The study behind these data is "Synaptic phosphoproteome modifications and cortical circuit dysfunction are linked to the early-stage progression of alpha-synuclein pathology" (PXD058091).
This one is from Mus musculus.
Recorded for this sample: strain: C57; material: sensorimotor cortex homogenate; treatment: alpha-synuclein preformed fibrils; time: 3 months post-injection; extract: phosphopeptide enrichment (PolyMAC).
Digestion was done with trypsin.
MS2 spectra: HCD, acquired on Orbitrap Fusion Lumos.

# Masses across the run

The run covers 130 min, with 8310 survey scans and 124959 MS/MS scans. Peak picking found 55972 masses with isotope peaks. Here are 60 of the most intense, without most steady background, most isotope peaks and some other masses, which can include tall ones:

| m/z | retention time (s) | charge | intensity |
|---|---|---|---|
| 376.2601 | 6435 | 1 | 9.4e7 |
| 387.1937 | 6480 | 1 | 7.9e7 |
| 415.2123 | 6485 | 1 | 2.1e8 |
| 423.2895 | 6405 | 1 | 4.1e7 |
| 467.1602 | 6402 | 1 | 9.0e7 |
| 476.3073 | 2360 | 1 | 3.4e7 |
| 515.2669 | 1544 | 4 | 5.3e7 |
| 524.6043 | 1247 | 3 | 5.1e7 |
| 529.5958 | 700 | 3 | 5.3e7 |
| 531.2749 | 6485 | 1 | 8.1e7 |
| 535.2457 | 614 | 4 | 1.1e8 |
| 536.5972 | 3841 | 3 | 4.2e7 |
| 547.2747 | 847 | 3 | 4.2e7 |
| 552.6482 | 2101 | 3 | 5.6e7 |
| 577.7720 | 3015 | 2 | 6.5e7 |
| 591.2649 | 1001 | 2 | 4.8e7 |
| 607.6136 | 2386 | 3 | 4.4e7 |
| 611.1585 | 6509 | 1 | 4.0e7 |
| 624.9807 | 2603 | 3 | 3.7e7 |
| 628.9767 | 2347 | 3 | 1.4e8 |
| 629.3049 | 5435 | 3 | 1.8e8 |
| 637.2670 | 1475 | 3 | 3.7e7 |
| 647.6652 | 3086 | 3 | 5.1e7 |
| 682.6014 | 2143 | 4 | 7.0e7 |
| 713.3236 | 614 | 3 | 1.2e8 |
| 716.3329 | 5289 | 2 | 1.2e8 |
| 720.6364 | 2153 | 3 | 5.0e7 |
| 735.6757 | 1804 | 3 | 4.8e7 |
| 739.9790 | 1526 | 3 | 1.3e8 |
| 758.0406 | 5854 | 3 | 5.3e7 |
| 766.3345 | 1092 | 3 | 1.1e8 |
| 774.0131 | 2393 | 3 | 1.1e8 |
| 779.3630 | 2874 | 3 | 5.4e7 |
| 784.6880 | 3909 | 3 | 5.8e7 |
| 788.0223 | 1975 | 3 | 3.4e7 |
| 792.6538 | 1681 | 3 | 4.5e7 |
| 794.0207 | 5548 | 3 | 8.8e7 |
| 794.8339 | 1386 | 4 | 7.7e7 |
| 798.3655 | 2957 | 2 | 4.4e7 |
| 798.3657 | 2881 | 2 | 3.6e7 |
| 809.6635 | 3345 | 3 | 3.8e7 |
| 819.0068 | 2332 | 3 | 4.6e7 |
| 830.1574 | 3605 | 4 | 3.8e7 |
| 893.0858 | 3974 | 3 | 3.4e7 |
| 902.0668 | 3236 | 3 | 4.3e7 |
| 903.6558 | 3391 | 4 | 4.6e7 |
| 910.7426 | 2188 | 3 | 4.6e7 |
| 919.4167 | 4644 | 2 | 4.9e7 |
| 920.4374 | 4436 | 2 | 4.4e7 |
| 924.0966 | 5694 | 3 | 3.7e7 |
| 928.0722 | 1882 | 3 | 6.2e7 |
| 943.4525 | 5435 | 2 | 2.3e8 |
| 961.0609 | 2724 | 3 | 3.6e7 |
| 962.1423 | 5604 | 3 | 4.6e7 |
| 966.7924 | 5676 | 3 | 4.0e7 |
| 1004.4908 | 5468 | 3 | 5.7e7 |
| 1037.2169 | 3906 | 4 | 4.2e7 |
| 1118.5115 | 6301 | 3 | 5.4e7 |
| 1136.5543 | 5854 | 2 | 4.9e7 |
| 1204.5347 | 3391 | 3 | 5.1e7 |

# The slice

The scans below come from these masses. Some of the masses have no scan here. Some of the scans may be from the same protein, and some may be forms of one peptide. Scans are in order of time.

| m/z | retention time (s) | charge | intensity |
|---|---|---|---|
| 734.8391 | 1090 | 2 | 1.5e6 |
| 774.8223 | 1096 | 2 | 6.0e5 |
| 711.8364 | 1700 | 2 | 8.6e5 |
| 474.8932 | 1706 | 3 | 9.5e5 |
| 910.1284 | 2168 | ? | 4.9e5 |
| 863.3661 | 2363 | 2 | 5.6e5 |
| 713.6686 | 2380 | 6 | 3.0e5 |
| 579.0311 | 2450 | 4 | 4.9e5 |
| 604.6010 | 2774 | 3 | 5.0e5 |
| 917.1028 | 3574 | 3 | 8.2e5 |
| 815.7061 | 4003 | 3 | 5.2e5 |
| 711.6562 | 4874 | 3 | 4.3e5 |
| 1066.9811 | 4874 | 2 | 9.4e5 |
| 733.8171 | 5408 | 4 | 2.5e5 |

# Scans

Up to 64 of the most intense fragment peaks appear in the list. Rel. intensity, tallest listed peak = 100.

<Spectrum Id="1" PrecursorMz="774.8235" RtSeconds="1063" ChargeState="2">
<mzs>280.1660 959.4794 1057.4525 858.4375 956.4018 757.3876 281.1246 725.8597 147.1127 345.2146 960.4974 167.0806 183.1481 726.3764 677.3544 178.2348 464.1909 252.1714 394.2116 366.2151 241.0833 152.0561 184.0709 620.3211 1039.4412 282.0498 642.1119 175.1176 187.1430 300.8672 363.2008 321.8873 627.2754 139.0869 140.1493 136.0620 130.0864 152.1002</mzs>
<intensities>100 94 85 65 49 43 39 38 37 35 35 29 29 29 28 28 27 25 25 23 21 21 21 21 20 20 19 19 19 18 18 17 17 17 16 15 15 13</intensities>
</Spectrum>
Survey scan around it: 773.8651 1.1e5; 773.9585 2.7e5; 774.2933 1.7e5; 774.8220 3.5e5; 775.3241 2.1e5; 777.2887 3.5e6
Marked peaks: 147.1127 is y_1 +K, 345.2146 is y_3 +PT, 956.4018 is y_9, 1057.4525 is y_10 +T, 282.0498 is b_3 +GGS(ph), 130.0864 is y_1-NH3, 757.3876 is y_8-H3PO4, 858.4375 is y_9-H3PO4, 959.4794 is y_10-H3PO4, 1039.4412 is y_10-H2O, 184.0709 is b_3-H3PO4, 281.1246 is b_4-H3PO4, 394.2116 is b_5-H3PO4
Assignment: GGS(ph)PLTTTQGGS(ph)PTK
How sure: 90%
Next best: GGS(ph)PLTTT(ph)QGGSPTK 10%
Same sequence; the site is what is uncertain.
Protein: Catenin delta-2 (Ctnnd2, O35927)

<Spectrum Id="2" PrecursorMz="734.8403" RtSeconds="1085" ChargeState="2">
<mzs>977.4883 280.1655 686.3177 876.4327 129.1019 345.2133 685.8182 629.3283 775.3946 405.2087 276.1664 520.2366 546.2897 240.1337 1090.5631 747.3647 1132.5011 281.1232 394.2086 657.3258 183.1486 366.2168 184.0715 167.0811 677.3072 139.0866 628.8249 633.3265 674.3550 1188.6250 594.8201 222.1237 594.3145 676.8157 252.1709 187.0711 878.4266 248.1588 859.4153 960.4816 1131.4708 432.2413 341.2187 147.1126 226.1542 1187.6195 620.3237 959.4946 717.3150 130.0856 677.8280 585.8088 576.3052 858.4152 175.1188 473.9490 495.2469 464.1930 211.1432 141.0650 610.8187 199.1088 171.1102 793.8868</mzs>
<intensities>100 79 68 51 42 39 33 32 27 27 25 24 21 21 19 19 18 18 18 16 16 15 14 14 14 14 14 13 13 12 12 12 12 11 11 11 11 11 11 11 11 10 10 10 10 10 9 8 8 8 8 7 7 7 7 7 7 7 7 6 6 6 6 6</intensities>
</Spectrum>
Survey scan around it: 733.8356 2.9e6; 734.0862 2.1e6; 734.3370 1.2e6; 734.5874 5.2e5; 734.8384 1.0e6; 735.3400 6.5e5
Relative to scan 1, this peptide measures about 79.97 Da lighter. Shared peaks include scan 1's y_1 and y_3. Shifted by that mass: that scan's y_9 to 876.4327, y_10 to 977.4883.
Marked peaks: 147.1126 is y_1 +K, 248.1588 is y_2 +T, 345.2133 is y_3 +P, 432.2413 is y_4 +S, 546.2897 is y_6 +GG, 674.3550 is y_7 +Q, 775.3946 is y_8 +T, 876.4327 is y_9 +T, 977.4883 is y_10 +T, 1090.5631 is y_11 +L, 1187.6195 is y_12 +P, 594.3145 is y_12 2+, 677.8280 is y_13 2+ +S(ph), 129.1019 is y_1-H2O, 130.0856 is y_1-NH3, 657.3258 is y_7-NH3, 858.4152 is y_9-H2O, 859.4153 is y_9-NH3, 959.4946 is y_10-H2O, 960.4816 is y_10-NH3, 585.8088 is y_12-NH3 2+, 628.8249 is y_13-H3PO4 2+, 184.0715 is b_3-H3PO4, 281.1232 is b_4-H3PO4, 394.2086 is b_5-H3PO4, 495.2469 is b_6-H3PO4, 183.1486 is internal-PL-CO, 199.1088 is internal-PT, 211.1432 is internal-PL, 594.8201 is y_12 2+ 13C, 1188.6250 is y_12 13C
Assignment: GGS(ph)PLTTTQGGSPTK
How sure: 99%
Protein: Catenin delta-2 (Ctnnd2, O35927)

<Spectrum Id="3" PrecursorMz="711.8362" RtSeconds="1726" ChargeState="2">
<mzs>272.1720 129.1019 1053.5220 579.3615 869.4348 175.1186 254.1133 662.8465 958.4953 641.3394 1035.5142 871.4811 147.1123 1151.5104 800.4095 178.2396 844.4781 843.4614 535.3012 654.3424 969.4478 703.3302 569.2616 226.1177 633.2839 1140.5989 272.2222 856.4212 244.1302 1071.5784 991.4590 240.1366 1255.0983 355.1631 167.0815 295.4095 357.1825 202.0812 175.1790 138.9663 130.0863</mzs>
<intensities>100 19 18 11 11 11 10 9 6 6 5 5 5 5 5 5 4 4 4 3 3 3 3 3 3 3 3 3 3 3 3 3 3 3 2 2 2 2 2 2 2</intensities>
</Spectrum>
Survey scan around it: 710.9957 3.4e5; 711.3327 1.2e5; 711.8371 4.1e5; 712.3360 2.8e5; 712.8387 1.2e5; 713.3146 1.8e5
Marked peaks: 175.1186 is y_1 +R, 272.1720 is y_2 +P, 843.4614 is y_7, 958.4953 is y_8 +D, 1071.5784 is y_9 +I, 1140.5989 is y_10-H2O, 167.0815 is b_2-H3PO4, 254.1133 is b_3-H3PO4, 569.2616 is b_6-H3PO4, 1053.5220 is b_10-H3PO4, 662.8465 is precursor-H3PO4 2+, 244.1302 is internal-KD
Assignment: S(ph)PSIDSIQKDPR
How sure: 95%
Protein: Catenin delta-2 (Ctnnd2, O35927) (or a close relative)

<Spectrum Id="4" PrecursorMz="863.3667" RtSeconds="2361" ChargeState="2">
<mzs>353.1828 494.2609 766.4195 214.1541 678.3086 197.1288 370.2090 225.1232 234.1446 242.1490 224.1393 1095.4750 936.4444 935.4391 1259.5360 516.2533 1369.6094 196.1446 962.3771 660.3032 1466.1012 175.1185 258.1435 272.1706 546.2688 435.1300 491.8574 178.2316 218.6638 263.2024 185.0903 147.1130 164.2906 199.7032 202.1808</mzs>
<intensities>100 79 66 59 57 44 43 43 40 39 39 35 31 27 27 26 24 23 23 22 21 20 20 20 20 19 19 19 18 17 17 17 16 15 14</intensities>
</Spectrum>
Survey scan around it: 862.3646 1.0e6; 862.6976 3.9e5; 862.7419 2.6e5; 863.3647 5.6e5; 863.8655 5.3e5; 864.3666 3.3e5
Marked peaks: 147.1130 is y_1 +K, 234.1446 is y_2 +S, 494.2609 is y_4 +PY, 962.3771 is y_8, 242.1490 is b_2 +QL, 370.2090 is b_3 +Q, 678.3086 is y_6-H3PO4, 935.4391 is y_9-H3PO4, 1095.4750 is y_10-H3PO4, 224.1393 is b_2-H2O, 225.1232 is b_2-NH3, 353.1828 is b_3-NH3, 214.1541 is a_2, 258.1435 is internal-ASV, 936.4444 is y_9-H3PO4 13C
Assignment: QLQYC(cam)ASVDS(ph)PYSK
How sure: 98%
Protein: Catenin delta-2 (Ctnnd2, O35927)

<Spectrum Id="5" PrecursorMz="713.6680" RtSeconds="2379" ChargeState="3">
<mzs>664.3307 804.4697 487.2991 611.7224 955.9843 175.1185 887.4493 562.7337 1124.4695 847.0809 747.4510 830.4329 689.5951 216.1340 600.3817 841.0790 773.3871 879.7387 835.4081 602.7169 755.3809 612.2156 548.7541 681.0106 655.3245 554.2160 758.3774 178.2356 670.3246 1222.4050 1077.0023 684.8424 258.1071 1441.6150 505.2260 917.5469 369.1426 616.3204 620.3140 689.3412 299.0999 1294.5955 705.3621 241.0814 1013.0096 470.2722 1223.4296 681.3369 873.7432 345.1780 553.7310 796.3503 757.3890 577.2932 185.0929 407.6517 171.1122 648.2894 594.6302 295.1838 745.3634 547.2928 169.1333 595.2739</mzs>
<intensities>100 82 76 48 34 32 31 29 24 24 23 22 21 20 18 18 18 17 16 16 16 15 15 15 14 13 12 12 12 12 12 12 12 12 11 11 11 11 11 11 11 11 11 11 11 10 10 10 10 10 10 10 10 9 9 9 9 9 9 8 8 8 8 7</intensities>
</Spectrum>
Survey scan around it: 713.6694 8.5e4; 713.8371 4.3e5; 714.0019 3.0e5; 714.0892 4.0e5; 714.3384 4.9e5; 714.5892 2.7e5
Marked peaks: 175.1185 is y_1 +R, 487.2991 is y_4 +PSK, 600.3817 is y_5 +I, 747.4510 is y_6 +F, 804.4697 is y_7 +G, 917.5469 is y_8 +I, 554.2160 is b_9 2+, 611.7224 is b_10 2+ +D, 470.2722 is y_4-NH3, 616.3204 is y_11-NH3 2+, 505.2260 is b_9-H3PO4 2+, 1124.4695 is b_10-H3PO4, 562.7337 is b_10-H3PO4 2+, 602.7169 is b_10-H2O 2+, 1441.6150 is b_13-H3PO4, 681.0106 is precursor-H3PO4 3+
Assignment: RVHS(ph)DSETDDIGFIPSKR
How sure: 65%
Next best: RVHSDS(ph)ETDDIGFIPSKR 25%; RVHSDSET(ph)DDIGFIPSKR 5%
Same sequence; the site is what is uncertain.
Protein: Disks large homolog 4 (Dlg4, Q62108)

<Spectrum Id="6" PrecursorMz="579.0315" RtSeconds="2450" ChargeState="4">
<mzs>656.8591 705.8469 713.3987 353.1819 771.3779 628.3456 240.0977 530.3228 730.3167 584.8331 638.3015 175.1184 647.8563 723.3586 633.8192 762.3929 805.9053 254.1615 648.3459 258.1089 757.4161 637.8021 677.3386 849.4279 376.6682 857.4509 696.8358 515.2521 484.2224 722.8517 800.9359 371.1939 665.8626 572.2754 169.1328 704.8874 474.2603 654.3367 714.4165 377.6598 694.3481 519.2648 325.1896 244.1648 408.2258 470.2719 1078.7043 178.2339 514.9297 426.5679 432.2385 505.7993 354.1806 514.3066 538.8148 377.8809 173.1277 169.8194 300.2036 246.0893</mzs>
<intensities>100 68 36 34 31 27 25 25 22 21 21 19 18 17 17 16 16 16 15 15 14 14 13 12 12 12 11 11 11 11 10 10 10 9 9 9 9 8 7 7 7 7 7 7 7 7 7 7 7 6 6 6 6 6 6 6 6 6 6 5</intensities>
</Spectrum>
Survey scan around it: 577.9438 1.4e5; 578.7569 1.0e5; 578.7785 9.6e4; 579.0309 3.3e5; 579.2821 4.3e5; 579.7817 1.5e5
Marked peaks: 175.1184 is y_1 +R, 514.3066 is y_4 +NPK, 519.2648 is y_8 2+, 633.8192 is y_11 2+ +GTA, 677.3386 is y_12 2+ +S, 705.8469 is y_13 2+ +G, 762.3929 is y_14 2+ +L, 805.9053 is y_15 2+ +S, 849.4279 is y_16 2+ +S, 258.1089 is b_2 +EQ, 371.1939 is b_3 +L, 470.2719 is y_8-H3PO4 2+, 505.7993 is y_9-H3PO4 2+, 584.8331 is y_11-H3PO4 2+, 628.3456 is y_12-H3PO4 2+, 656.8591 is y_13-H3PO4 2+, 696.8358 is y_13-H2O 2+, 713.3987 is y_14-H3PO4 2+, 857.4509 is y_17-H3PO4 2+, 240.0977 is b_2-H2O, 353.1819 is b_3-H2O, 484.2224 is b_4-H2O, 246.0893 is internal-MN
Assignment: EQLMNSSLGSGTAS(ph)LRSNPKR
How sure: 55%
Next best: EQLMNSSLGSGTASLRS(ph)NPKR 40%
Same sequence; the site is what is uncertain.
Protein: Disks large homolog 4 (Dlg4, Q62108)

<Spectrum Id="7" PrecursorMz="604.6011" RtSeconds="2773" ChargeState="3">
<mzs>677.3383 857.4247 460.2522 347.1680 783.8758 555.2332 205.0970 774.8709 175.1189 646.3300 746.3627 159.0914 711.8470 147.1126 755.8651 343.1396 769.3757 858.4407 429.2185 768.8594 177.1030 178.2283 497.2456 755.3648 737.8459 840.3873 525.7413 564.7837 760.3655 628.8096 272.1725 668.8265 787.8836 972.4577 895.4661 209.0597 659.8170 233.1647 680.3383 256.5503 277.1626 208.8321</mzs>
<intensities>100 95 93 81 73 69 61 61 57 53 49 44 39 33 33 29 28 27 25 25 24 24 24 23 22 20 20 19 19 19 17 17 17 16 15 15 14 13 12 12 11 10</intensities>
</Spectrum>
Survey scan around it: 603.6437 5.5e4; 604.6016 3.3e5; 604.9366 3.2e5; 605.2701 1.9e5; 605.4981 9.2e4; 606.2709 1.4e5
Marked peaks: 175.1189 is y_1 +R, 347.1680 is y_3 +GD, 460.2522 is y_4 +I, 646.3300 is y_5 +W, 760.3655 is y_6 +N, 857.4247 is y_7 +P, 429.2185 is y_7 2+, 972.4577 is y_8 +D, 564.7837 is y_9 2+ +R, 628.8096 is y_10 2+ +Q, 677.3383 is y_11 2+ +P, 205.0970 is b_2 +FG, 668.8265 is y_11-NH3 2+, 711.8470 is y_12-H3PO4 2+, 755.3648 is y_13-H3PO4 2+, 783.8758 is y_14-H3PO4 2+, 177.1030 is a_2, 497.2456 is internal-PQRD, 159.0914 is W immonium, 755.8651 is y_13-H3PO4 2+ 13C
Assignment: FGSS(ph)PQRDPNWIGDR
How sure: 98%
Protein: Protein CASC3 (Casc3, Q8K3W3)

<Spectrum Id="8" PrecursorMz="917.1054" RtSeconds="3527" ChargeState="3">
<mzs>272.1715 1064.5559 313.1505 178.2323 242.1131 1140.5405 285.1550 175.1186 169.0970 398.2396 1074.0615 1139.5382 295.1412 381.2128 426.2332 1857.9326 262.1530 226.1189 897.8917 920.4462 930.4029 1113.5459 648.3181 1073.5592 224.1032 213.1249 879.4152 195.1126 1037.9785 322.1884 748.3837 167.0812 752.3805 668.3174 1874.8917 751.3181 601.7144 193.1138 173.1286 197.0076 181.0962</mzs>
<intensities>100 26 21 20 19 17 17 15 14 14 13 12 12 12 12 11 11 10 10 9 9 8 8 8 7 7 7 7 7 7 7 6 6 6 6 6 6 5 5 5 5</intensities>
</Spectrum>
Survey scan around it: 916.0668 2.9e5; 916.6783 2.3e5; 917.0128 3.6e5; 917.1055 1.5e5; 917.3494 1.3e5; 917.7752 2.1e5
Marked peaks: 175.1186 is y_1 +R, 272.1715 is y_2 +P, 668.3174 is y_11 2+, 242.1131 is b_3 +SGP, 313.1505 is b_4 +A, 426.2332 is b_5 +L, 1113.5459 is y_20-H3PO4 2+, 224.1032 is b_3-H2O, 295.1412 is b_4-H2O, 1073.5592 is b_12-H2O, 285.1550 is a_4, 398.2396 is a_5, 169.0970 is internal-PA, 195.1126 is internal-PP, 226.1189 is internal-GPA
Assignment: SGPALPPEGTLARS(ph)PSIDS(ph)IQKDPR
How sure: 40%
Next best: SGPALPPEGTLARS(ph)PS(ph)IDSIQKDPR 30%; SGPALPPEGT(ph)LARSPSIDS(ph)IQKDPR 5%
Same sequence; the site is what is uncertain.
Protein: Catenin delta-2 (Ctnnd2, O35927), if the peptide is right

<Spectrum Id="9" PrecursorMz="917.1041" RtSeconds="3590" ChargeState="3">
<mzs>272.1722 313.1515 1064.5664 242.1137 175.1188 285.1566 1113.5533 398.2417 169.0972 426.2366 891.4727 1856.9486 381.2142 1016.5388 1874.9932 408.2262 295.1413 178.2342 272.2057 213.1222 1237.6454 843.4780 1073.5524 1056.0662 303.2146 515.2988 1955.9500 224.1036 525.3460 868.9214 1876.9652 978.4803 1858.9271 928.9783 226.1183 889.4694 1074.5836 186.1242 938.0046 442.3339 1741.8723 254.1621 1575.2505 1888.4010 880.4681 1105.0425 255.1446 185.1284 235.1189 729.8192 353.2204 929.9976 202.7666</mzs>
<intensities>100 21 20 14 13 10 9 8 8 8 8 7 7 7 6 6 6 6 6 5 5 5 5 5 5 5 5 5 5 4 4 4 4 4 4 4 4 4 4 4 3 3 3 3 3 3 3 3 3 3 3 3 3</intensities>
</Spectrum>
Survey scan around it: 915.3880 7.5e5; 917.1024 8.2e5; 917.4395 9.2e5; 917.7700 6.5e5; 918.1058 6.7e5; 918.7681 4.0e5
Compared with scan 3, the neutral mass is about 1326.63 Da heavier. Shared peaks include scan 3's y_1, y_2 and y_7.
Marked peaks: 175.1188 is y_1 +R, 272.1722 is y_2 +P, 515.2988 is y_4 +KD, 843.4780 is y_7 +SIQ, 242.1137 is b_3 +SGP, 313.1515 is b_4 +A, 426.2366 is b_5 +L, 254.1621 is y_2-H2O, 255.1446 is y_2-NH3, 1237.6454 is y_11-H3PO4, 1113.5533 is y_20-H3PO4 2+, 224.1036 is b_3-H2O, 295.1413 is b_4-H2O, 408.2262 is b_5-H2O, 1073.5524 is b_12-H2O, 285.1566 is a_4, 398.2417 is a_5, 169.0972 is internal-PA, 185.1284 is internal-AL, 226.1183 is internal-GPA
Assignment: SGPALPPEGTLARS(ph)PS(ph)IDSIQKDPR
How sure: 70%
Next best: SGPALPPEGT(ph)LARS(ph)PSIDSIQKDPR 5%; SGPALPPEGT(ph)LARSPS(ph)IDSIQKDPR 5%
Same sequence; the site is what is uncertain.
Protein: Catenin delta-2 (Ctnnd2, O35927)

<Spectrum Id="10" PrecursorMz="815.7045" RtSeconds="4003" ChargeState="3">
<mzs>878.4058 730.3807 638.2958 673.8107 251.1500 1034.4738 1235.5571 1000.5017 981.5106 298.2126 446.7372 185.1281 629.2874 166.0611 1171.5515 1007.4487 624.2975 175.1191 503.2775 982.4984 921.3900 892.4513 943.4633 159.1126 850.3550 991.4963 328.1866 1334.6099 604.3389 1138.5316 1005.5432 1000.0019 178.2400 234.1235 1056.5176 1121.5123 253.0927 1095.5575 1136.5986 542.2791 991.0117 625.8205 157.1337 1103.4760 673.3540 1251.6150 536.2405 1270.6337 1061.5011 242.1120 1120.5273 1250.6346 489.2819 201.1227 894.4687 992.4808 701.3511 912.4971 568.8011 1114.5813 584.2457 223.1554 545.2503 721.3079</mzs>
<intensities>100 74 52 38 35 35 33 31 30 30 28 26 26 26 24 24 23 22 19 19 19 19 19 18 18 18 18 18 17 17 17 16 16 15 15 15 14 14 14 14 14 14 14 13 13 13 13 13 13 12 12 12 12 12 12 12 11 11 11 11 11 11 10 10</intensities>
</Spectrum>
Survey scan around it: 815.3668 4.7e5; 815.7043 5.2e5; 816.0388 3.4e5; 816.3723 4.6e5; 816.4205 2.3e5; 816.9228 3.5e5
Marked peaks: 175.1191 is y_1 +R, 604.3389 is y_6, 251.1500 is b_2 +IH, 892.4513 is b_7, 446.7372 is b_7 2+, 1005.5432 is b_8 +L, 503.2775 is b_8 2+, 1136.5986 is b_9 +M, 568.8011 is b_9 2+, 1250.6346 is b_10 +N, 625.8205 is b_10 2+, 921.3900 is b_15 2+, 673.3540 is y_7-H3PO4, 730.3807 is y_8-H3PO4, 991.4963 is y_18-H3PO4 2+, 223.1554 is a_2
Assignment: IHDLREQLMNSS(ph)LGS(ph)GTASLR
How sure: 60%
Next best: IHDLREQLMNS(ph)SLGS(ph)GTASLR 40%
Same sequence; the site is what is uncertain.
Protein: Disks large homolog 4 (Dlg4, Q62108)
Apparently also in the isolation window: AILVDLEPGTM(ox)DSVR (2+, m/z 816.42): 185.1281 is b_2, 298.2126 is b_3, 878.4058 is y_8, 1007.4487 is y_9, 1120.5273 is y_10, 1235.5571 is y_11

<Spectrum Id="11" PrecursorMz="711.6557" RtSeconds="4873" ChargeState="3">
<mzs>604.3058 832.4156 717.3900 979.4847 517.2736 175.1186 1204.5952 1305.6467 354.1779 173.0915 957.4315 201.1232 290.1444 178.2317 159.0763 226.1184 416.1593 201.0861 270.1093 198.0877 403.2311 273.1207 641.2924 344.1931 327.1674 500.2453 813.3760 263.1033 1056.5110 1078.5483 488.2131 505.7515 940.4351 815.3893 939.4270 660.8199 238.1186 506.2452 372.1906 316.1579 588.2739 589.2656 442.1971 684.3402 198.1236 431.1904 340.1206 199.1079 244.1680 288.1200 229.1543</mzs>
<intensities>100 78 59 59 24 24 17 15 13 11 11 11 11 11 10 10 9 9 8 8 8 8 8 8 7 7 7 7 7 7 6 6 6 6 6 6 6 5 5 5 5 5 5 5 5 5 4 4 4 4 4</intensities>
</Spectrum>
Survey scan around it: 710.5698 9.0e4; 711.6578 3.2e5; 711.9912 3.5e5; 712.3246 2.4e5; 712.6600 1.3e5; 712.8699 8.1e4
Marked peaks: 175.1186 is y_1 +R, 290.1444 is y_2 +D, 403.2311 is y_3 +L, 517.2736 is y_4 +N, 604.3058 is y_5 +S, 717.3900 is y_6 +I, 832.4156 is y_7 +D, 979.4847 is y_8 +F, 1078.5483 is y_9 +V, 159.0763 is b_2 +GT, 273.1207 is b_4 +GG, 372.1906 is b_5 +V, 500.2453 is y_4-NH3, 815.3893 is y_7-NH3, 1204.5952 is y_11-H3PO4, 1305.6467 is y_12-H3PO4, 198.0877 is b_3-H2O, 354.1779 is b_5-H2O, 641.2924 is b_8-H2O, 813.3760 is b_10-H2O, 957.4315 is b_12-H3PO4, 1056.5110 is b_13-H3PO4, 344.1931 is a_5, 173.0915 is internal-TA, 201.1232 is internal-IS, 263.1033 is internal-FD, 270.1093 is internal-DTA-H2O, 288.1200 is internal-DTA
Assignment: GTGGVDTAATGS(ph)VFDISNLDR
How sure: 85%
Next best: GTGGVDTAAT(ph)GSVFDISNLDR 15%
Same sequence; the site is what is uncertain.
Protein: Creatine kinase U-type, mitochondrial (Ckmt1, P30275)

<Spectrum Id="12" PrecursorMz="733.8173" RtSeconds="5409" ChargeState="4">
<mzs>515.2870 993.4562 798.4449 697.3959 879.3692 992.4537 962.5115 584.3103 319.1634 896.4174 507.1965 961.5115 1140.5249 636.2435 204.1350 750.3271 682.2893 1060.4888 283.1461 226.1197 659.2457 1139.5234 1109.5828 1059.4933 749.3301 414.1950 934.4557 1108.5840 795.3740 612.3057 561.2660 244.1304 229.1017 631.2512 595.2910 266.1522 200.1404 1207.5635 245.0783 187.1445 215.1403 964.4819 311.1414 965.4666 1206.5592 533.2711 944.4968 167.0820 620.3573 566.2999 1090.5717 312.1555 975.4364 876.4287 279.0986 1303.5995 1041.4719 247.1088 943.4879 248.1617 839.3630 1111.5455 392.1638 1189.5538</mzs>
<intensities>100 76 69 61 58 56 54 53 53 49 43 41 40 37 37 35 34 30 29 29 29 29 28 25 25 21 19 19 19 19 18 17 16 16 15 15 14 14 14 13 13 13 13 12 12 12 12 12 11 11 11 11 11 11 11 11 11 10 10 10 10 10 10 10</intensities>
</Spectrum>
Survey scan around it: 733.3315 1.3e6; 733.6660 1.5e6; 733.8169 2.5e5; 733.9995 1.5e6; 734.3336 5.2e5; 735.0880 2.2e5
Marked peaks: 248.1617 is y_2 +TK, 876.4287 is y_15 2+, 659.2457 is b_5, 964.4819 is y_8-H2O, 965.4666 is y_8-NH3, 1111.5455 is y_9-H2O, 283.1461 is b_3-H3PO4, 414.1950 is b_4-H3PO4, 561.2660 is b_5-H3PO4, 839.3630 is b_7-H3PO4
Assignment: RGS(ph)MFYDEDGDLAHEFYEETIVTK
How sure: 60%
Next best: RGSMFY(ph)DEDGDLAHEFYEETIVTK 10%
Same sequence; the site is what is uncertain.
Protein: Tumor suppressor candidate 2 (Tusc2, Q9WVF8), if the peptide is right

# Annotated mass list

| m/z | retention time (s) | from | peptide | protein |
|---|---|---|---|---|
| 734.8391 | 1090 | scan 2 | GGS(ph)PLTTTQGGSPTK | Ctnnd2 |
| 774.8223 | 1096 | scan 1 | GGS(ph)PLTTTQGGS(ph)PTK (site uncertain) | Ctnnd2 |
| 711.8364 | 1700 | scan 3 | S(ph)PSIDSIQKDPR | Ctnnd2 (or a close relative) |
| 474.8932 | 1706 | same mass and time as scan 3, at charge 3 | S(ph)PSIDSIQKDPR | Ctnnd2 (or a close relative) |
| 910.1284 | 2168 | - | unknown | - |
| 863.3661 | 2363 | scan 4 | QLQYC(cam)ASVDS(ph)PYSK | Ctnnd2 |
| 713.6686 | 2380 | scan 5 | RVHS(ph)DSETDDIGFIPSKR (site uncertain) | Dlg4 |
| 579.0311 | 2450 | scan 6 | EQLMNSSLGSGTAS(ph)LRSNPKR (site uncertain) | Dlg4 |
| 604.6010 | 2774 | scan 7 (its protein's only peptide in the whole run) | FGSS(ph)PQRDPNWIGDR | Casc3 (rests on one peptide) |
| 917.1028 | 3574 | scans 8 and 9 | SGPALPPEGTLARS(ph)PS(ph)IDSIQKDPR (site uncertain) | Ctnnd2 |
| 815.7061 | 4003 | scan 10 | IHDLREQLMNSS(ph)LGS(ph)GTASLR (site uncertain) | Dlg4 |
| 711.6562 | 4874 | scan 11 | GTGGVDTAATGS(ph)VFDISNLDR (site uncertain) | Ckmt1 |
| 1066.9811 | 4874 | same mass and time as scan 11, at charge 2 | GTGGVDTAATGS(ph)VFDISNLDR (site uncertain) | Ckmt1 |
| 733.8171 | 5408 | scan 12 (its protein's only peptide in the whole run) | RGS(ph)MFYDEDGDLAHEFYEETIVTK (uncertain) | Tusc2, if the peptide is right (rests on one peptide) |

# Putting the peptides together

- Scans 1, 2, 3, 4 and 9: 4 peptides of Catenin delta-2 (Ctnnd2, O35927). These scans cover residues 262-276 and 502-540 of its 1247 residues. 1 of the peptides could also come from a close relative. Scan 8 may belong here too.
- Scans 5, 6 and 10: 3 peptides of Disks large homolog 4 (Dlg4, Q62108). These scans cover residues 404-429 and 475-492 of its 724 residues.